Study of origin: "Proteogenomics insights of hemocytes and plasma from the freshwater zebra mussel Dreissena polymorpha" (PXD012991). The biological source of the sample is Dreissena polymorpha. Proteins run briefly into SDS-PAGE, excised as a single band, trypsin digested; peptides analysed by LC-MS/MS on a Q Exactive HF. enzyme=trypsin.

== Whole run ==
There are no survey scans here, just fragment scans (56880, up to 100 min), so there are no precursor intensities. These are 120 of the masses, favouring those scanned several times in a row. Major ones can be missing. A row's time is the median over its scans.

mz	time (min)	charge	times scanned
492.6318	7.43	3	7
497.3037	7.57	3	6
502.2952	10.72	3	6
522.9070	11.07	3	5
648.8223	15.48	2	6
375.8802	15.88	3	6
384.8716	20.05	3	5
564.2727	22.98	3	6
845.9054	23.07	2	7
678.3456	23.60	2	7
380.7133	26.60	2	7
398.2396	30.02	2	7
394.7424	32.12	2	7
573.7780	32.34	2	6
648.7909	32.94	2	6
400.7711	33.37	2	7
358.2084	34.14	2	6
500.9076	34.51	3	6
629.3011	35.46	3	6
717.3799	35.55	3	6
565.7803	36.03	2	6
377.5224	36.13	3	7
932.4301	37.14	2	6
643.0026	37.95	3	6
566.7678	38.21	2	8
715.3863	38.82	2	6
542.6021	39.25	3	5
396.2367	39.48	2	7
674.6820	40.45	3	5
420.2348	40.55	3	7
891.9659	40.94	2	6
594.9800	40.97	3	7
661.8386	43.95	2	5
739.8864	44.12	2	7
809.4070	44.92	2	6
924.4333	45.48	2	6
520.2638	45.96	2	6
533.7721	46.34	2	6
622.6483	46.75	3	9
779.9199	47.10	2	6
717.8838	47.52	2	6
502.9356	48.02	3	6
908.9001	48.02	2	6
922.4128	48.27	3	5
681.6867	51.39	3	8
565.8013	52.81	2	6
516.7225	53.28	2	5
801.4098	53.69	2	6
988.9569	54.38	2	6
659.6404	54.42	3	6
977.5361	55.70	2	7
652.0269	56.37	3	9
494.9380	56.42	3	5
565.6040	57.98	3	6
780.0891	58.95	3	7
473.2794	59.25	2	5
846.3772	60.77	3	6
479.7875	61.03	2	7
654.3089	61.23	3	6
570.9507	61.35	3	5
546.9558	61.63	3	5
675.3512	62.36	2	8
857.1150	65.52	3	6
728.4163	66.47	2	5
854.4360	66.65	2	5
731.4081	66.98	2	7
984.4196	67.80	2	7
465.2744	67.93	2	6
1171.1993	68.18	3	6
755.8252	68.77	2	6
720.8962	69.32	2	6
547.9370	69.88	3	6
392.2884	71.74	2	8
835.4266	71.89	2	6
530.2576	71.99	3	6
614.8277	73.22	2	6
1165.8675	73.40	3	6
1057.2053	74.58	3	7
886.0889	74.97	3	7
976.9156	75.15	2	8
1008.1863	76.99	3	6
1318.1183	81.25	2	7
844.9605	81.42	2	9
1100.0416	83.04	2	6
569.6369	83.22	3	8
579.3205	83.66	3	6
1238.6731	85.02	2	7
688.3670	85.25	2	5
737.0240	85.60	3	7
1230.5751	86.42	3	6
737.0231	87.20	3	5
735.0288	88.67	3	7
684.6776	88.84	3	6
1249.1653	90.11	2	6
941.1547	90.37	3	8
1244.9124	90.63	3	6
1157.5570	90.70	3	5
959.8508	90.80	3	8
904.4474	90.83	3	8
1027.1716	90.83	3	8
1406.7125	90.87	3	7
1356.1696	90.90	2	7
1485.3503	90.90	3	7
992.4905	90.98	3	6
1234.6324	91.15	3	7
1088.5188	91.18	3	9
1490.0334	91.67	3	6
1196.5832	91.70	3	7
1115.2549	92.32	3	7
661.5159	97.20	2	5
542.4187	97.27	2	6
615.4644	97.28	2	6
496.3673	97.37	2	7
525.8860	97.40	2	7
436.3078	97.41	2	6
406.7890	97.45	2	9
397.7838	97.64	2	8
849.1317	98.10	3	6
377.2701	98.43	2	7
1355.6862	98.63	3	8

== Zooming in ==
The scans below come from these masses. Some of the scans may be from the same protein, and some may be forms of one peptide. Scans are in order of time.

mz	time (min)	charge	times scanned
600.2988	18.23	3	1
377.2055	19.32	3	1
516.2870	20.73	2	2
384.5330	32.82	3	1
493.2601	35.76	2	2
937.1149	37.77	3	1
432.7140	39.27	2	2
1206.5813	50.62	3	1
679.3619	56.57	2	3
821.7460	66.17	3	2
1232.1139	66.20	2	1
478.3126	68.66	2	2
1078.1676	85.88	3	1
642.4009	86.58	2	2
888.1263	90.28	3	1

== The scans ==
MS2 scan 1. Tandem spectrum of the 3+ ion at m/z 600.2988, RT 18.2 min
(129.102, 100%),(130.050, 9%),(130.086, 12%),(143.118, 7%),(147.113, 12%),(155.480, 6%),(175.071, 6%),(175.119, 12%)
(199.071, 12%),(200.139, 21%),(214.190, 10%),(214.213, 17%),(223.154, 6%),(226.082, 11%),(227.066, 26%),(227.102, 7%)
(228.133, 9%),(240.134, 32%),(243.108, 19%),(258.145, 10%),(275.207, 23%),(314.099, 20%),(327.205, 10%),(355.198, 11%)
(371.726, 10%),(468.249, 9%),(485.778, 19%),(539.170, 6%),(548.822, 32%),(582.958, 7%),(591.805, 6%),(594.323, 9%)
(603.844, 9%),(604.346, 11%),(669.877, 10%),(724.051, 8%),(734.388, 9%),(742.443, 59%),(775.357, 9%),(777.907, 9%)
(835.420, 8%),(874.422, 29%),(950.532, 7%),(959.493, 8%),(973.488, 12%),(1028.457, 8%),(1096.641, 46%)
Leading candidate: (+42.01)-SDSENQPEKPAAVEKK, probability 99%
Annotated peaks:
y1 +K	147.113
y2 +K	275.207
y7	742.443
y7++	371.726
y10 +PEK	1096.641
y10++	548.822
y12++ +NQ	669.877
y13++ +E	734.388
y14++ +S	777.907
y15++ +D	835.420
b1 +(+42.01)-S	130.050
y1-H2O	129.102
y1-NH3	130.086
y11-H2O++	603.844
y11-NH3++	604.346
b2-H2O	227.066
b3-H2O	314.099
PE internal	227.102
PAA internal	240.134
NQ internal	243.108
EK internal	258.145
PEK internal	355.198
PEKPAA internal	594.323

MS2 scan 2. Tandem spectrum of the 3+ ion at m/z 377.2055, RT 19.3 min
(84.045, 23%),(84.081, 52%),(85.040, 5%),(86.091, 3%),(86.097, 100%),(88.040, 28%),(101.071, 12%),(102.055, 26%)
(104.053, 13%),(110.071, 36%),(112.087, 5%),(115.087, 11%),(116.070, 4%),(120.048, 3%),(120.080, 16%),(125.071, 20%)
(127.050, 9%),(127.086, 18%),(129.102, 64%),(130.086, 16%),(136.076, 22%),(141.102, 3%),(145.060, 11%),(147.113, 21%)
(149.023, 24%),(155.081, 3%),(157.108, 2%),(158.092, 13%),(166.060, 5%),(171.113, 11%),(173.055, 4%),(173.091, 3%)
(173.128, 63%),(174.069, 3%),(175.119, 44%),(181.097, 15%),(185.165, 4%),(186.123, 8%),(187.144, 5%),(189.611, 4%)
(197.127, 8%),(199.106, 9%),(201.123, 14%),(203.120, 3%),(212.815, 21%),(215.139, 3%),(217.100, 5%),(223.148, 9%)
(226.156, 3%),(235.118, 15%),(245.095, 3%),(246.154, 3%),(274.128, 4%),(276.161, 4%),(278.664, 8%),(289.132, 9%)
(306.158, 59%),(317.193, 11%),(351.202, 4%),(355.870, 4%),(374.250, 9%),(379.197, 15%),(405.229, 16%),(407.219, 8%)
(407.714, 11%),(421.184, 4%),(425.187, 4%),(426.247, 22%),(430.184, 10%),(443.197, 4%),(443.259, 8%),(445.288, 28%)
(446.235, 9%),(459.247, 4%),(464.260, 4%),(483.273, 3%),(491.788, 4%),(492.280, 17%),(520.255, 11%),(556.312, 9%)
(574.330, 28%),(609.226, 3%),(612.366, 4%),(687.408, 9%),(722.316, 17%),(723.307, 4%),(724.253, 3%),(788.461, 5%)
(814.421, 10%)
Leading candidate: M(+15.99)PPTIEAARK, probability 99%
Annotated peaks:
y1 +K	147.113
y3 +AR	374.250
y4 +A	445.288
y4++	223.148
y5 +E	574.330
y6 +I	687.408
y7 +T	788.461
y8++ +P	443.259
y9++ +P	491.788
b2 +M(+15.99)P	245.095
b4 +PT	443.197
y1-H2O	129.102
y1-NH3	130.086
y5-H2O++	278.664
y9-NH3++	483.273
b2-CH4SO	181.097
b4-CH4SO	379.197
b4-H2O	425.187
b5-CH4SO	492.280
a1	120.048
a2	217.100
p-CH4SO+++	355.870
Imm-E-H2O	84.045
Imm-K-NH3	84.081
Imm-L/I	86.097
Imm-E	102.055
Imm-M	104.053
Imm-R-NH3	112.087
Probable second peptide in the scan: DGPHSDDVMR/3 at m/z 376.83, with b2 173.055, y1 175.119, y2 306.158, y3 405.229, y4 520.255, b6 609.226, y6 722.316, b7 724.253

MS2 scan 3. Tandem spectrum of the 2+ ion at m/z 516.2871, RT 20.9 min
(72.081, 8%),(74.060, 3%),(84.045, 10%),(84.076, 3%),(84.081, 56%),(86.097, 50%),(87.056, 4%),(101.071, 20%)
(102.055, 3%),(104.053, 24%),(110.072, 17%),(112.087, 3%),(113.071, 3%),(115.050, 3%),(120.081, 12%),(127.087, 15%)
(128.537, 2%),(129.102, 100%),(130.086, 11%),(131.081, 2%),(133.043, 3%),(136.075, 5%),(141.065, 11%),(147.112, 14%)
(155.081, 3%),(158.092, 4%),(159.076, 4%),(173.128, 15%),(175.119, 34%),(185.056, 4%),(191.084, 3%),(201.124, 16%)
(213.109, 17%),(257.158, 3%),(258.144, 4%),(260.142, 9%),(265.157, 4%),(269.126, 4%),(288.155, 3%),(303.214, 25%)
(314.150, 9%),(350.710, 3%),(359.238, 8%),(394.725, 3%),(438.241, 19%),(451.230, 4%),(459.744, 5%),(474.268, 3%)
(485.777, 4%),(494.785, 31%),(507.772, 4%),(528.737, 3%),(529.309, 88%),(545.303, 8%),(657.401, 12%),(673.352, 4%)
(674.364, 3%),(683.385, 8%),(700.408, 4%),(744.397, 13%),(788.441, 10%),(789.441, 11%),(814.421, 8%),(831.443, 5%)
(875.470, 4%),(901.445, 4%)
Leading candidate: not identified

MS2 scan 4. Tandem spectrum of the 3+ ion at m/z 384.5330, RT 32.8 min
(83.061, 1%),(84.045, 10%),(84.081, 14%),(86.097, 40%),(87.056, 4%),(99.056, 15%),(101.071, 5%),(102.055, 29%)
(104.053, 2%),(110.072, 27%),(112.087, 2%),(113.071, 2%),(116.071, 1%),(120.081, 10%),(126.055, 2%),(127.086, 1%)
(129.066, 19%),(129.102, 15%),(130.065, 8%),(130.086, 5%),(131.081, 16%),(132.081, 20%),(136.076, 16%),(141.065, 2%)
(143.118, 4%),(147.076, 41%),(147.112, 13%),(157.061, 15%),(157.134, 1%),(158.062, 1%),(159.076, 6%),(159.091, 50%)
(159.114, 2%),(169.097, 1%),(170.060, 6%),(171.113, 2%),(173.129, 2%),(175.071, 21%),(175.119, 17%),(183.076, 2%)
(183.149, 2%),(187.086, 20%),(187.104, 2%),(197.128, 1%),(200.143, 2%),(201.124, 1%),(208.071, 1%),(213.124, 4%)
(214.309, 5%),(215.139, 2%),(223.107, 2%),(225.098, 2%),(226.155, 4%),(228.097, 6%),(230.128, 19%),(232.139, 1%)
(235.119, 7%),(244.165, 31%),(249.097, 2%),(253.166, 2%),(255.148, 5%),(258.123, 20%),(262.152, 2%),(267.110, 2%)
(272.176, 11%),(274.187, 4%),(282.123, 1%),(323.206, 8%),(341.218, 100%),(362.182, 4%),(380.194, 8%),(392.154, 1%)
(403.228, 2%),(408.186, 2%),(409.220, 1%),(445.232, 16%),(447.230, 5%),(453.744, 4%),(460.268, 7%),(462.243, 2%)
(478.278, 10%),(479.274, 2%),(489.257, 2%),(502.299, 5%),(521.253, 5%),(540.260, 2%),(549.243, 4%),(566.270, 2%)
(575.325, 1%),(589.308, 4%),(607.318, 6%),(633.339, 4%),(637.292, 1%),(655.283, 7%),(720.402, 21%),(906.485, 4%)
Leading candidate: SSAWLEHPPK, probability 99%
Annotated peaks:
y1 +K	147.112
y2 +P	244.165
y3 +P	341.218
y3++	171.113
y4 +H	478.278
y5 +E	607.318
y6 +L	720.402
y7 +W	906.485
y7++	453.744
y8++ +A	489.257
b2 +SS	175.071
y1-H2O	129.102
y1-NH3	130.086
y2-H2O	226.155
y3-H2O	323.206
y4-H2O	460.268
y5-H2O	589.308
y7-NH3++	445.232
b2-H2O	157.061
b3-H2O	228.097
a2	147.076
SA-CO internal	131.081
SA-H2O internal	141.065
SA internal	159.076
AW-CO internal	230.128
HP internal	235.119
EH-H2O internal	249.097
AW internal	258.123
EH internal	267.110
LEH-H2O internal	362.182
LEH internal	380.194
WLEH internal	566.270
Imm-E-H2O	84.045
Imm-K-NH3	84.081
Imm-L/I	86.097
Imm-E	102.055
Imm-H	110.072
Imm-W	159.091

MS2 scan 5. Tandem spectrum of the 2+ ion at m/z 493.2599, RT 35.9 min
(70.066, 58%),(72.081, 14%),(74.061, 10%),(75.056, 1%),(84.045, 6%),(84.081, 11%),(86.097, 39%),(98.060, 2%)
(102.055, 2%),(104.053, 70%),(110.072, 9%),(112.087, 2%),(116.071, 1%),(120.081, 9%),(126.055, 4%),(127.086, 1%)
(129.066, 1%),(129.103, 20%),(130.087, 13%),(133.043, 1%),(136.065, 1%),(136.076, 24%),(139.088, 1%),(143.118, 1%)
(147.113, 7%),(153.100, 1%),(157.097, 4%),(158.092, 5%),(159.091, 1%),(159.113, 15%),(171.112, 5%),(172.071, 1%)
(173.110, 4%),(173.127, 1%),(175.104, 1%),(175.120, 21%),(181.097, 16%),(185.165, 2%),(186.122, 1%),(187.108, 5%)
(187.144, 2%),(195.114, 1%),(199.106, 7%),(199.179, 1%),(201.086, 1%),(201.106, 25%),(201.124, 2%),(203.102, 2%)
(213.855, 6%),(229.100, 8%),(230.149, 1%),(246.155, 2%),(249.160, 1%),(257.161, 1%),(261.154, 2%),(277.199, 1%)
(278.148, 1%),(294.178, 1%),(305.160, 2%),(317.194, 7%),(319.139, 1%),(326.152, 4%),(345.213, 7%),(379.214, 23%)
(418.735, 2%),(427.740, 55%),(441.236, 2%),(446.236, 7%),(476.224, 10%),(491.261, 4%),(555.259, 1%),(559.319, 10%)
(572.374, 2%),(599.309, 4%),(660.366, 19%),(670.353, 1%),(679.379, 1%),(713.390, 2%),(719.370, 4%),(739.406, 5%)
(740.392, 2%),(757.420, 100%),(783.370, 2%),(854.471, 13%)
Leading candidate: MPPTIEAAR, probability 99%
Annotated peaks:
y1 +R	175.120
y2 +A	246.155
y3 +A	317.194
y4 +E	446.236
y5 +I	559.319
y6 +T	660.366
y7 +P	757.420
y7++	379.214
y8 +P	854.471
y8++	427.740
b2 +MP	229.100
b3 +P	326.152
y1-NH3	158.092
y7-H2O	739.406
y7-NH3	740.392
y8-H2O++	418.735
a2	201.106
PT-CO internal	171.112
PT-H2O internal	181.097
PP internal	195.114
PT internal	199.106
EA internal	201.086
PTIE internal	441.236
Imm-P	70.066
Imm-T	74.061
Imm-E-H2O	84.045
Imm-L/I	86.097
Imm-E	102.055
Imm-M	104.053
Imm-R-NH3	112.087

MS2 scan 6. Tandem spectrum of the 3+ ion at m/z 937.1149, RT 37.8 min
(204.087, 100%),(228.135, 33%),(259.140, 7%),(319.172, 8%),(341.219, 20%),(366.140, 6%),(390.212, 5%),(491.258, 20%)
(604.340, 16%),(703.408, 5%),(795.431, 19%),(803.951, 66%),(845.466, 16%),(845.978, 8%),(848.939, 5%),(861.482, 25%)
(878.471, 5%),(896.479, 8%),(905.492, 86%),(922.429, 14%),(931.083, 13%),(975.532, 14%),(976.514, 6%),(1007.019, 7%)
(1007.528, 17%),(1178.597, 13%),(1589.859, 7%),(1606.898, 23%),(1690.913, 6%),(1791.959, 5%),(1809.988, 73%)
Leading candidate: INIYKNGTVITASGR with an N-glycan of about 1200 Da, composition not settled, taking the precursor as the M+2 isotope peak, probability 90%
Annotated peaks:
y3 +SGR	319.172
y4 +A	390.212
y5 +T	491.258
y6 +I	604.340
y7 +V	703.408
y9 +GT	861.482
y10 +N	975.532
b2 +IN	228.135
b3 +I	341.219
oxonium HexNAc	204.087
oxonium HexHexNAc	366.140
Y0++	803.951
Y1++	905.492
Y2++	1007.019
Y0	1606.898
Y1	1809.988

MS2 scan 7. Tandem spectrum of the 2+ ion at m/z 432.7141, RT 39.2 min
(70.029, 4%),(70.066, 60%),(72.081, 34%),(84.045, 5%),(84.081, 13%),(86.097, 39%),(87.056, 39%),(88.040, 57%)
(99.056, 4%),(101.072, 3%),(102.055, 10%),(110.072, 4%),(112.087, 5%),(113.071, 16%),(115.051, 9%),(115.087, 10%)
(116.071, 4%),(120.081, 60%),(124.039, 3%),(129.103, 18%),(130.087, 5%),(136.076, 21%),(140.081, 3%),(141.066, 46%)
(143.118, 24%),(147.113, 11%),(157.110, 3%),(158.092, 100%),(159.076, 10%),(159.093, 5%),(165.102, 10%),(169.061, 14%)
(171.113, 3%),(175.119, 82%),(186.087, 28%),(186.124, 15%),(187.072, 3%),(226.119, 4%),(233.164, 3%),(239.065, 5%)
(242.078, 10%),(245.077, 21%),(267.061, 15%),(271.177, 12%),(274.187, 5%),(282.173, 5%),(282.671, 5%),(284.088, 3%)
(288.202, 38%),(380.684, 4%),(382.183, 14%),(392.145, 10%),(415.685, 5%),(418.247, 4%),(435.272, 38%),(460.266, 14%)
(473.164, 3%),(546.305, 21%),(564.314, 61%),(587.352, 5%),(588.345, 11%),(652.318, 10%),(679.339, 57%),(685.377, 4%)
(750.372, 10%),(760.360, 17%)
Leading candidate: NADEFLR, probability 99%
Annotated peaks:
y1 +R	175.119
y2 +L	288.202
y3 +F	435.272
y4 +E	564.314
y5 +D	679.339
y6 +A	750.372
b2 +NA	186.087
y1-H2O	157.110
y2-NH3	271.177
y3-NH3	418.247
y4-H2O	546.305
b2-NH3	169.061
b3-NH3	284.088
a1	87.056
a2	158.092
AD-CO internal	159.076
AD internal	187.072
DE internal	245.077
DEF internal	392.145
Imm-E-H2O	84.045
Imm-L/I	86.097
Imm-D	88.040
Imm-E	102.055
Imm-R-NH3	112.087
Imm-F	120.081

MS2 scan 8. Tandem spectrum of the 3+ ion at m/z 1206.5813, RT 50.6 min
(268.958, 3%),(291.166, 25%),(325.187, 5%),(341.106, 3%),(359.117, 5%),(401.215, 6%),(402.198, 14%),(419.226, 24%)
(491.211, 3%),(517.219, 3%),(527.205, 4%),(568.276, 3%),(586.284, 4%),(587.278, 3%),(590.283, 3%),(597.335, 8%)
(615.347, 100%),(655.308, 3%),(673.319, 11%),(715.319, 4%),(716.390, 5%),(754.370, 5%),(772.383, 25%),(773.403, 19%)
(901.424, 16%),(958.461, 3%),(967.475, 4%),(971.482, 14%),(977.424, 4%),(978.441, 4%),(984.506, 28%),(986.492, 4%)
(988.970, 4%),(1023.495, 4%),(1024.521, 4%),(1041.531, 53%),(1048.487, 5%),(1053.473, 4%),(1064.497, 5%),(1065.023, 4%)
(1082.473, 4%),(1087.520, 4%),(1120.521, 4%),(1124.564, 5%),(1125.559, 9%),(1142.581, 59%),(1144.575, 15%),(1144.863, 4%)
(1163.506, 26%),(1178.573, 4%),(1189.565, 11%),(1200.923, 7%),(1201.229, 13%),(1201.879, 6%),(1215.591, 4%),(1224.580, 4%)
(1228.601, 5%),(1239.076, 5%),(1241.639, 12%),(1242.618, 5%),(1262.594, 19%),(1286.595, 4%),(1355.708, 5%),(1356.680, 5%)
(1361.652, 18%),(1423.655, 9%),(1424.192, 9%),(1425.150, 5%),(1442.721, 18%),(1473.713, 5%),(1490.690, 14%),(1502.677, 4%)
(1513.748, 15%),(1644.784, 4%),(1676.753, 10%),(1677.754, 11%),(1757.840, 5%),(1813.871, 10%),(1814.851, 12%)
Leading candidate: SVGDGEKVEFDVVEGEKGNEASNVTGPNGTPVQGSK, probability 99%
Annotated peaks:
y3 +GSK	291.166
y4 +Q	419.226
y6 +PV	615.347
y7 +T	716.390
y8 +G	773.403
y10 +PN	984.506
y11 +G	1041.531
y12 +T	1142.581
y13 +V	1241.639
y14 +N	1355.708
y15 +S	1442.721
y16 +A	1513.748
y19 +GNE	1813.871
y20++ +K	971.482
y22++ +GE	1064.497
y24++ +VE	1178.573
y28++	1423.655
b7	673.319
b8 +V	772.383
b9 +E	901.424
b10 +F	1048.487
b11 +D	1163.506
b12 +V	1262.594
b13 +V	1361.652
b14 +E	1490.690
b16 +GE	1676.753
y4-H2O	401.215
y4-NH3	402.198
y6-H2O	597.335
y10-NH3	967.475
y11-NH3	1024.521
y12-H2O	1124.564
y12-NH3	1125.559
y23-NH3++	1120.521
b6-H2O	527.205
b7-H2O	655.308
b8-H2O	754.370
p-NH3+++	1200.923
PVQ internal	325.187
GDGE internal	359.117
VEFD internal	491.211
b16 iso1	1677.754

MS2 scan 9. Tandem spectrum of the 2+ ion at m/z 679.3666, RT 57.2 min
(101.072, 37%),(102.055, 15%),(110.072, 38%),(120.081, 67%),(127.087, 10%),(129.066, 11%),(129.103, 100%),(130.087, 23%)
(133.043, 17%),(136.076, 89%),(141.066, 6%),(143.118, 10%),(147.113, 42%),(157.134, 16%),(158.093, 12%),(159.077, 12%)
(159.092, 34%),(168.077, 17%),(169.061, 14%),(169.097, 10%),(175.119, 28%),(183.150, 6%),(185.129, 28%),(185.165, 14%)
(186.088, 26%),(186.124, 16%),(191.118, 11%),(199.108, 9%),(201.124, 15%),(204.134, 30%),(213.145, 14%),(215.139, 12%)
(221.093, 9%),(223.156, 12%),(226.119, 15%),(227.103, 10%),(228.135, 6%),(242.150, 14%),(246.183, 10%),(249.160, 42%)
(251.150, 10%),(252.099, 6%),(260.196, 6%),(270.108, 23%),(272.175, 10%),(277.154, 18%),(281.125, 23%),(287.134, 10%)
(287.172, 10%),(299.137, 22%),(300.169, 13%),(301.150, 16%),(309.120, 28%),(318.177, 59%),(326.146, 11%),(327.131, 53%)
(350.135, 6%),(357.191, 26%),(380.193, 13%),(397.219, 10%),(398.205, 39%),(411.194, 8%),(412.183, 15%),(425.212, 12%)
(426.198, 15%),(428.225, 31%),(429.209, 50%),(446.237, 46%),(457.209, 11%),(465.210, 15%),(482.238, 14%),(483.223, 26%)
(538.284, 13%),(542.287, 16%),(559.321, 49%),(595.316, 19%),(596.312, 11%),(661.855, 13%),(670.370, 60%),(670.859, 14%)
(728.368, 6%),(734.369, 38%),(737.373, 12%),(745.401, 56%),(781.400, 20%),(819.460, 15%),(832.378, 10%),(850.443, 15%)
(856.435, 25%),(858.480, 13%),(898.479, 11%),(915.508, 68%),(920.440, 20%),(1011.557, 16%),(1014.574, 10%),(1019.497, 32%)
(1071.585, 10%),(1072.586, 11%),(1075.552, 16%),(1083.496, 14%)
Leading candidate: QGTGVGLWIQNGK, probability 99%
Annotated peaks:
y1 +K	147.113
y2 +G	204.134
y3 +N	318.177
y4 +Q	446.237
y5 +I	559.321
y6 +W	745.401
y7 +L	858.480
y8 +G	915.508
y9 +V	1014.574
y10 +G	1071.585
b2 +QG	186.088
b3 +T	287.134
y1-H2O	129.103
y1-NH3	130.087
y2-H2O	186.124
y3-H2O	300.169
y3-NH3	301.150
y4-H2O	428.225
y4-NH3	429.209
y5-NH3	542.287
y6-NH3	728.368
y8-NH3	898.479
b2-H2O	168.077
b2-NH3	169.061
b3-NH3	270.108
b4-H2O	326.146
b4-NH3	327.131
b5-H2O	425.212
b5-NH3	426.198
b6-H2O	482.238
b6-NH3	483.223
b7-H2O	595.316
b7-NH3	596.312
b8-H2O	781.400
a1	101.072
a2	158.093
p-NH3++	670.859
GT-H2O internal	141.066
GT internal	159.077
IQ internal	242.150
GLW internal	357.191
Imm-W	159.092
y10 iso1	1072.586

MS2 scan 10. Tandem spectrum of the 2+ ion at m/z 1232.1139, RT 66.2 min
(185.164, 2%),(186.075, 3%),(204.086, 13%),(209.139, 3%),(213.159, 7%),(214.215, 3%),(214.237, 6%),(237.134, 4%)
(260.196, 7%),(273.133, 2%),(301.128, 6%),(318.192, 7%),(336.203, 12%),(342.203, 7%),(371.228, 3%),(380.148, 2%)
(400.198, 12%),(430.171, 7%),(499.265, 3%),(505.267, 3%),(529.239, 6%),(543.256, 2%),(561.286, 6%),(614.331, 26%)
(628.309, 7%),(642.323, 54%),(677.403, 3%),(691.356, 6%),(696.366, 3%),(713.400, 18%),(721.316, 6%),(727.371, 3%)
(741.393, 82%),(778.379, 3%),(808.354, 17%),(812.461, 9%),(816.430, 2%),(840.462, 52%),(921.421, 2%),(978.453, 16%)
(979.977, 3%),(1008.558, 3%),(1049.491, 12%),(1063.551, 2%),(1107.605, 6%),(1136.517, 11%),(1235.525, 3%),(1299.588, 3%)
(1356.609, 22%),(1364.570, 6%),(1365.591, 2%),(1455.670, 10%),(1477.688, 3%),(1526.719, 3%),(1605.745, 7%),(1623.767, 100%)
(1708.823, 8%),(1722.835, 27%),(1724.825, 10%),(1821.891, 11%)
Leading candidate: VLEYHVVPAVGYSAGLSC(+57.02)GDELK, probability 99%
Annotated peaks:
y2 +LK	260.196
y5 +GDE	561.286
y6 +C(+57.02)	721.316
y7 +S	808.354
y8 +L	921.421
y9 +G	978.453
y10 +A	1049.491
y11 +S	1136.517
y12 +Y	1299.588
y13 +G	1356.609
y14 +V	1455.670
y15 +A	1526.719
y16 +P	1623.767
y17 +V	1722.835
y18 +V	1821.891
y19++ +H	979.977
b2 +VL	213.159
b3 +E	342.203
b4 +Y	505.267
b5 +H	642.323
b6 +V	741.393
b7 +V	840.462
b9 +PA	1008.558
b10 +V	1107.605
y3-H2O	371.228
y16-H2O	1605.745
a2	185.164
a5	614.331
a6	713.400
a7	812.461
HV-CO internal	209.139
HV internal	237.134
YH-CO internal	273.133
YH internal	301.128
HVV internal	336.203
YHV internal	400.198
EYH internal	430.171
YHVV internal	499.265
EYHV internal	529.239
LEYH internal	543.256

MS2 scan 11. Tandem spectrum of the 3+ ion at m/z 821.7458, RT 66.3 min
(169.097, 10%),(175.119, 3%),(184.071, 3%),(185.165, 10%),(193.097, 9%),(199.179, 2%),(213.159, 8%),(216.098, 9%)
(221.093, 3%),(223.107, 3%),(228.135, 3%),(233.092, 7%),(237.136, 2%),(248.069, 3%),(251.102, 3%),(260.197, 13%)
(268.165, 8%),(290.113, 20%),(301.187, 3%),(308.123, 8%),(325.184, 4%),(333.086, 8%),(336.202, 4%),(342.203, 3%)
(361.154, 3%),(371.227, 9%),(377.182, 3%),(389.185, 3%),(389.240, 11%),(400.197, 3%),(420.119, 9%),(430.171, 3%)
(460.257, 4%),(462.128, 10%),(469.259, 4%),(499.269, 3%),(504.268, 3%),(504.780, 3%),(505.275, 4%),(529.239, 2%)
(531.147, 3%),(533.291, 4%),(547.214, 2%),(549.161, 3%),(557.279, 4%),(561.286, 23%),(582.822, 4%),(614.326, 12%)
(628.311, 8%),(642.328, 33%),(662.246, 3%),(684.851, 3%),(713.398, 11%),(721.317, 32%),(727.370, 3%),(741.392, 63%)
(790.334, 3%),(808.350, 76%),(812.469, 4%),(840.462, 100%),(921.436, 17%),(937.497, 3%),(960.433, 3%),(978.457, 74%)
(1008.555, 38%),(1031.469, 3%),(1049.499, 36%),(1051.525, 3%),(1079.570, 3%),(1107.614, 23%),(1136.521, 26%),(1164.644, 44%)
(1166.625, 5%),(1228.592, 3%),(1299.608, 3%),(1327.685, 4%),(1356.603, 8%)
Same neutral mass as scan 10, in a different charge state and at about the same time. Shared peaks include scan 10's y6, y7, y8, y9, y10, y11, y12 and y13.
Leading candidate: VLEYHVVPAVGYSAGLSC(+57.02)GDELK, probability 99%
Annotated peaks:
y2 +LK	260.197
y3 +E	389.240
y4 +D	504.268
y5 +G	561.286
y6 +C(+57.02)	721.317
y7 +S	808.350
y8 +L	921.436
y9 +G	978.457
y10 +A	1049.499
y11 +S	1136.521
y12 +Y	1299.608
y13 +G	1356.603
b2 +VL	213.159
b3 +E	342.203
b4 +Y	505.275
b5 +H	642.328
b6 +V	741.392
b7 +V	840.462
b8 +P	937.497
b8++	469.259
b9 +A	1008.555
b9++	504.780
b10 +V	1107.614
b11 +G	1164.644
b11++	582.822
b12 +Y	1327.685
y3-H2O	371.227
y7-H2O	790.334
y9-H2O	960.433
y10-H2O	1031.469
b8-H2O++	460.257
a2	185.165
a5	614.326
a6	713.398
a7	812.469
PA internal	169.097
GY-CO internal	193.097
SAG internal	216.098
GY internal	221.093
YS-CO internal	223.107
AVG internal	228.135
YS-H2O internal	233.092
HV internal	237.136
SC(+57.02) internal	248.069
YS internal	251.102
VPA internal	268.165
GYS-H2O internal	290.113
GYS internal	308.123
PAVG internal	325.184
C(+57.02)GD internal	333.086
HVV internal	336.202
LSC(+57.02) internal	361.154
YHV internal	400.197
SC(+57.02)GD internal	420.119
EYH internal	430.171
C(+57.02)GDE internal	462.128
YHVV internal	499.269
EYHV internal	529.239

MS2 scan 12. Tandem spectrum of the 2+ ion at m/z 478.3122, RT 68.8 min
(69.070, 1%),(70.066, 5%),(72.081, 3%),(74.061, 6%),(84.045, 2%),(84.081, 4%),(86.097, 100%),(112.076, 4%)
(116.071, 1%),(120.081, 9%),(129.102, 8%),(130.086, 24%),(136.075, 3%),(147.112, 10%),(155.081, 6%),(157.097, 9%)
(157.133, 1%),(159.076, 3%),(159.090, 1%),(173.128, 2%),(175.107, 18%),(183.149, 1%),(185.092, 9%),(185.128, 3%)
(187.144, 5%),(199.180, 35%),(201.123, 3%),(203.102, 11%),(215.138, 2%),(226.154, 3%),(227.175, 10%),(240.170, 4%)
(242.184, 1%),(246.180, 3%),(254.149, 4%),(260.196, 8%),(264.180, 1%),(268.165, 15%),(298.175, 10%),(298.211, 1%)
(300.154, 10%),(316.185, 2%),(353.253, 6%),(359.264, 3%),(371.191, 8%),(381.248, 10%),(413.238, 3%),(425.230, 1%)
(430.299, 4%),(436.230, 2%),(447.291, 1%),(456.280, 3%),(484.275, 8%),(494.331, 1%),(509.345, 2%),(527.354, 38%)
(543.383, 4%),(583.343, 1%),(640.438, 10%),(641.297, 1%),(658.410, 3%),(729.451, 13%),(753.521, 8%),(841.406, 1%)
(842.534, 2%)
Leading candidate: LLADLALVK, probability 99%
Annotated peaks:
y1 +K	147.112
y2 +V	246.180
y3 +L	359.264
y4 +A	430.299
y5 +L	543.383
y6 +D	658.410
y7 +A	729.451
y8 +L	842.534
b2 +LL	227.175
b3 +A	298.211
b4 +D	413.238
y1-H2O	129.102
y1-NH3	130.086
a2	199.180
LA-CO internal	157.133
LA internal	185.128
LAD internal	300.154
ADLA internal	371.191
Imm-V	72.081
Imm-K-NH3	84.081
Imm-L/I	86.097

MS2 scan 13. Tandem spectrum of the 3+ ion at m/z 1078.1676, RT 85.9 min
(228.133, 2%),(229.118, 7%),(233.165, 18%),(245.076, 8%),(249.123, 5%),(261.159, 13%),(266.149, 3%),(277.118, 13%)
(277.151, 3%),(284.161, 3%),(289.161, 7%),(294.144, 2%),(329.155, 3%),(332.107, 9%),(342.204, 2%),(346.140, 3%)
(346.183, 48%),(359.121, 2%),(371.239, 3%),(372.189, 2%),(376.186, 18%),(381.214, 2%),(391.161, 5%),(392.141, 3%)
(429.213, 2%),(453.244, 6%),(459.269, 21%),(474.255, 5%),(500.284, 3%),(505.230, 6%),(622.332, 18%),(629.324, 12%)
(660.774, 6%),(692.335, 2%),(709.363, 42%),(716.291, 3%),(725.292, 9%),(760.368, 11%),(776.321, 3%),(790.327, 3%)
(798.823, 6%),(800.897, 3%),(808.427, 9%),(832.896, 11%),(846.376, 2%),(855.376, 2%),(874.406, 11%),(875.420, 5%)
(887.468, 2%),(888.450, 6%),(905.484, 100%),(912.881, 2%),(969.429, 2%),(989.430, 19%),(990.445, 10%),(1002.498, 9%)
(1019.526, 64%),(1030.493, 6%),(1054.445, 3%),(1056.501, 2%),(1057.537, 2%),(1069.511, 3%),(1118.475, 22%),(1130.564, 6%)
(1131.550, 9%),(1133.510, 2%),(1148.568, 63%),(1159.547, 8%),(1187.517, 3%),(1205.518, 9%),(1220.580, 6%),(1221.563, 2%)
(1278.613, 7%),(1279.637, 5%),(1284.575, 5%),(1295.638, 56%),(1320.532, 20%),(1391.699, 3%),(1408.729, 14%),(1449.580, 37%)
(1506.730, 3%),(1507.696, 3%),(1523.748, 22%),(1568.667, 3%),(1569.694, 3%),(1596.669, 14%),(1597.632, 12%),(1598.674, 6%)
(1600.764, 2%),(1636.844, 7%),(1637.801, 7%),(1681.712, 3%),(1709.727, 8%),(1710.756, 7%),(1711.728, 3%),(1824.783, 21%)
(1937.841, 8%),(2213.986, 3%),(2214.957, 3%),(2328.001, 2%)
Leading candidate: TIREEMNDESDEFLDLFENPVSYIGGGR, probability 99%
Annotated peaks:
y3 +GGR	289.161
y4 +G	346.183
y5 +I	459.269
y6 +Y	622.332
y7 +S	709.363
y8 +V	808.427
y9 +P	905.484
y9++	453.244
y10 +N	1019.526
y11 +E	1148.568
y12 +F	1295.638
y13 +L	1408.729
y14 +D	1523.748
y15 +L	1636.844
b3 +TIR	371.239
b4 +E	500.284
b5 +E	629.324
b6 +M	760.368
b7 +N	874.406
b8 +D	989.430
b9 +E	1118.475
b10 +S	1205.518
b11 +D	1320.532
b11++	660.774
b12 +E	1449.580
b12++	725.292
b13 +F	1596.669
b13++	798.823
b14 +L	1709.727
b14++	855.376
b15 +D	1824.783
b15++	912.881
b16 +L	1937.841
b16++	969.429
b18 +FE	2213.986
b19 +N	2328.001
y4-NH3	329.155
y7-NH3	692.335
y9-H2O	887.468
y9-NH3	888.450
y10-NH3	1002.498
y11-H2O	1130.564
y11-NH3	1131.550
y12-NH3	1278.613
y13-NH3	1391.699
y14-NH3	1506.730
b10-H2O	1187.517
b12-H2O++	716.291
b13-NH3++	790.327
b14-H2O++	846.376
IGG internal	228.133
LD internal	229.118
FL-CO internal	233.165
DE internal	245.076
EF-CO internal	249.123
FL internal	261.159
PVS-H2O internal	266.149
EF internal	277.118
PVS internal	284.161
DES internal	332.107
LDL internal	342.204
NDE internal	359.121
FLD internal	376.186
FEN internal	391.161
DEFL internal	505.230

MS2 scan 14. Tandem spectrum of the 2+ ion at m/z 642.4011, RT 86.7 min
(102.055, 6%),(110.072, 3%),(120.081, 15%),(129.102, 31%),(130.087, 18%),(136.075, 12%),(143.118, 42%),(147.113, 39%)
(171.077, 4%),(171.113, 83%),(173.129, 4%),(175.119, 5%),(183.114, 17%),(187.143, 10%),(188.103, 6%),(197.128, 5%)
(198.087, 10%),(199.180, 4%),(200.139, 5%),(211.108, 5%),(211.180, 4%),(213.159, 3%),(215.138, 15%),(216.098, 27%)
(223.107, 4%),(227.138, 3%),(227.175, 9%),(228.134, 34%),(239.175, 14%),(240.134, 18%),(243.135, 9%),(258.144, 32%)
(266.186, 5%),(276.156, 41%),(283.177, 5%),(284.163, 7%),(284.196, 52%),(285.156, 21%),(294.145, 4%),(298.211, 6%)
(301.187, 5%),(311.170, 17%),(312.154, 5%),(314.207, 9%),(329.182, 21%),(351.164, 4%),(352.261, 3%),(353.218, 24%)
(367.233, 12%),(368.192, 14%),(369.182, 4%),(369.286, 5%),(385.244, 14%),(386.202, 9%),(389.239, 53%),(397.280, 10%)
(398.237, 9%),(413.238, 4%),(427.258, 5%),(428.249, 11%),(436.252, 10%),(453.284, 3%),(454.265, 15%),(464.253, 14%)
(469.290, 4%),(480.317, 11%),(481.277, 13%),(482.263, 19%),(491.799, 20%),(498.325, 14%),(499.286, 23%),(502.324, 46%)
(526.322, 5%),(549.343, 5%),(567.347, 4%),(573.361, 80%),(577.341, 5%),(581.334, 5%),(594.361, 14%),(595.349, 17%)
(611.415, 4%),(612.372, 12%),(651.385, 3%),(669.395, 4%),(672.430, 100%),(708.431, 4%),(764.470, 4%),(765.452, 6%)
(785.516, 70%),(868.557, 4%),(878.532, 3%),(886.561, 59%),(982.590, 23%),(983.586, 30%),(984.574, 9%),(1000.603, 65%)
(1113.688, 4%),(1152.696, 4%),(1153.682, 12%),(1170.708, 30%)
Leading candidate: LGLNTLVALLEK, probability 99%
Annotated peaks:
y1 +K	147.113
y2 +E	276.156
y3 +L	389.239
y4 +L	502.324
y5 +A	573.361
y6 +V	672.430
y7 +L	785.516
y8 +T	886.561
y9 +N	1000.603
y10 +L	1113.688
y11 +G	1170.708
b2 +LG	171.113
b3 +L	284.196
b4 +N	398.237
b5 +T	499.286
b6 +L	612.372
y1-H2O	129.102
y1-NH3	130.087
y2-H2O	258.144
y8-H2O	868.557
y9-H2O	982.590
y9-NH3	983.586
y9-H2O++	491.799
y11-H2O	1152.696
y11-NH3	1153.682
y11-NH3++	577.341
b3-H2O	266.186
b5-H2O	481.277
b5-NH3	482.263
b6-H2O	594.361
b6-NH3	595.349
b8-H2O	764.470
b8-NH3	765.452
b9-NH3	878.532
a2	143.118
TL-CO internal	187.143
NT-CO internal	188.103
TL-H2O internal	197.128
NT-H2O internal	198.087
LL-CO internal	199.180
LN-CO internal	200.139
LV internal	213.159
TL internal	215.138
NT internal	216.098
LL internal	227.175
LN internal	228.134
LE internal	243.135
GLN internal	285.156
ALL internal	298.211
LNT-H2O internal	311.170
TLV internal	314.207
LNT internal	329.182
TLVA internal	385.244
GLNT internal	386.202
LVAL internal	397.280
ALLE internal	427.258
NTLV internal	428.249
Imm-E	102.055

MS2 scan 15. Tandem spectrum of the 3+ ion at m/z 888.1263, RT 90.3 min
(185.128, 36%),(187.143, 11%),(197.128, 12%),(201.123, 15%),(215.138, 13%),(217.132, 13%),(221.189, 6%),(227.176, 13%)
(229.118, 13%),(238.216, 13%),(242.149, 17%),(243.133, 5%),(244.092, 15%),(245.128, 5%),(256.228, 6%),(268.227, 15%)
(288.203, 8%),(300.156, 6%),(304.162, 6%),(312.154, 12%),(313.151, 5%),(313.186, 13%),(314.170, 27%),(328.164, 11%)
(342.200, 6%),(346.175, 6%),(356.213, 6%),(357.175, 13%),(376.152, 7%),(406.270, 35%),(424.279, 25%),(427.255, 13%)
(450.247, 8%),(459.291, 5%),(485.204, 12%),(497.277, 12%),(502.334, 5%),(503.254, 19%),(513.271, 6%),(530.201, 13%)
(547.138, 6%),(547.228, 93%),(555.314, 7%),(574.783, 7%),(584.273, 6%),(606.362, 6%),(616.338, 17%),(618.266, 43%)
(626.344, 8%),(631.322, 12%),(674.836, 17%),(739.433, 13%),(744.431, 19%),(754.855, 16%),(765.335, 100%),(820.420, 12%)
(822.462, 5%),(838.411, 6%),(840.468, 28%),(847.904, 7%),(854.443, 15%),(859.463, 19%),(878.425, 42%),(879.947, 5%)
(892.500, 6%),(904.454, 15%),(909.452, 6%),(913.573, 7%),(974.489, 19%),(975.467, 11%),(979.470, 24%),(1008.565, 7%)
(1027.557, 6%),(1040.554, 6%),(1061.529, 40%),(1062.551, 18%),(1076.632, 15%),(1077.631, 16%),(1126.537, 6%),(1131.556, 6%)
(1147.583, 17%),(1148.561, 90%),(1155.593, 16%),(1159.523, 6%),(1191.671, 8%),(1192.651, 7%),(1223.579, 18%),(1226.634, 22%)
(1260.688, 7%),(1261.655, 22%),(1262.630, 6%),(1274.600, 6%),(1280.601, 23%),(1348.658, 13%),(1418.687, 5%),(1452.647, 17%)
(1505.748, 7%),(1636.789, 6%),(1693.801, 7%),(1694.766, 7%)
Leading candidate: ALEIAQLTSVLAGDGPFTIFAPC(+57.02)DR, probability 99%
Annotated peaks:
y4	547.228
y5 +A	618.266
y6 +F	765.335
y7 +I	878.425
y8 +T	979.470
y9 +F	1126.537
y10 +P	1223.579
y11 +G	1280.601
y13 +GD	1452.647
y15 +LA	1636.789
b2 +AL	185.128
b3 +E	314.170
b4 +I	427.255
b6 +AQ	626.344
b7 +L	739.433
b8 +T	840.468
y4-NH3	530.201
b8-H2O	822.462
b10-H2O	1008.565
LAG internal	242.149
AGD internal	244.092
IAQ internal	313.186
PFT-H2O internal	328.164
PFT internal	346.175
LAGD internal	357.175

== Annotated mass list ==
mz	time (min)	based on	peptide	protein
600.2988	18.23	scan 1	(+42.01)-SDSENQPEKPAAVEKK	CSD domain-containing protein (A0A9D4K0K4)
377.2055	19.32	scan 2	M(+15.99)PPTIEAARK	Uncharacterized protein (A0A9D4EVD6)
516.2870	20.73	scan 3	unknown	-
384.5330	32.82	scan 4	SSAWLEHPPK	Uncharacterized protein (A0A9D4EVD6)
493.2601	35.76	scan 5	MPPTIEAAR	Uncharacterized protein (A0A9D4EVD6)
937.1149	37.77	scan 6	INIYKNGTVITASGR with an N-glycan of about 1200 Da, composition not settled, taking the precursor as the M+2 isotope peak	FAS1 domain-containing protein (A0A9D4GN94)
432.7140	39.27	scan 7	NADEFLR	Uncharacterized protein (A0A9D4EVD6)
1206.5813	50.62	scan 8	SVGDGEKVEFDVVEGEKGNEASNVTGPNGTPVQGSK	CSD domain-containing protein (A0A9D4K0K4)
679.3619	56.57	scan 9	QGTGVGLWIQNGK	Uncharacterized protein (A0A9D4EVD6)
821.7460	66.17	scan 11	VLEYHVVPAVGYSAGLSC(+57.02)GDELK	FAS1 domain-containing protein (A0A9D4GN94)
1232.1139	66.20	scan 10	VLEYHVVPAVGYSAGLSC(+57.02)GDELK	FAS1 domain-containing protein (A0A9D4GN94)
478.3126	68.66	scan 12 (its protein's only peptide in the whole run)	LLADLALVK	Alpha-macroglobulin receptor-binding domain-containing protein (A0A9D4EEW2) (rests on one peptide)
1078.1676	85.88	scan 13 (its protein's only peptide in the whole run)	TIREEMNDESDEFLDLFENPVSYIGGGR	Uncharacterized protein (A0A9D4RML5) (rests on one peptide)
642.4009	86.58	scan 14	LGLNTLVALLEK	FAS1 domain-containing protein (A0A9D4GN94)
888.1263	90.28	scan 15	ALEIAQLTSVLAGDGPFTIFAPC(+57.02)DR	FAS1 domain-containing protein (A0A9D4GN94)

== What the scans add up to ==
- Scans 1 and 8: 2 peptides of CSD domain-containing protein (DPMN_129478, A0A9D4K0K4). These scans cover residues 2-17 and 66-101 of its 280 residues.
- Scans 2, 4, 5, 7 and 9: 5 peptides of Uncharacterized protein (DPMN_165469, A0A9D4EVD6). These scans cover residues 155-174, 183-192 and 246-255 of its 291 residues.
- Scans 6, 10, 11, 14 and 15: 4 peptides of FAS1 domain-containing protein (DPMN_120420, A0A9D4GN94). These scans cover residues 54-65, 140-154, 198-222 and 245-267 of its 345 residues.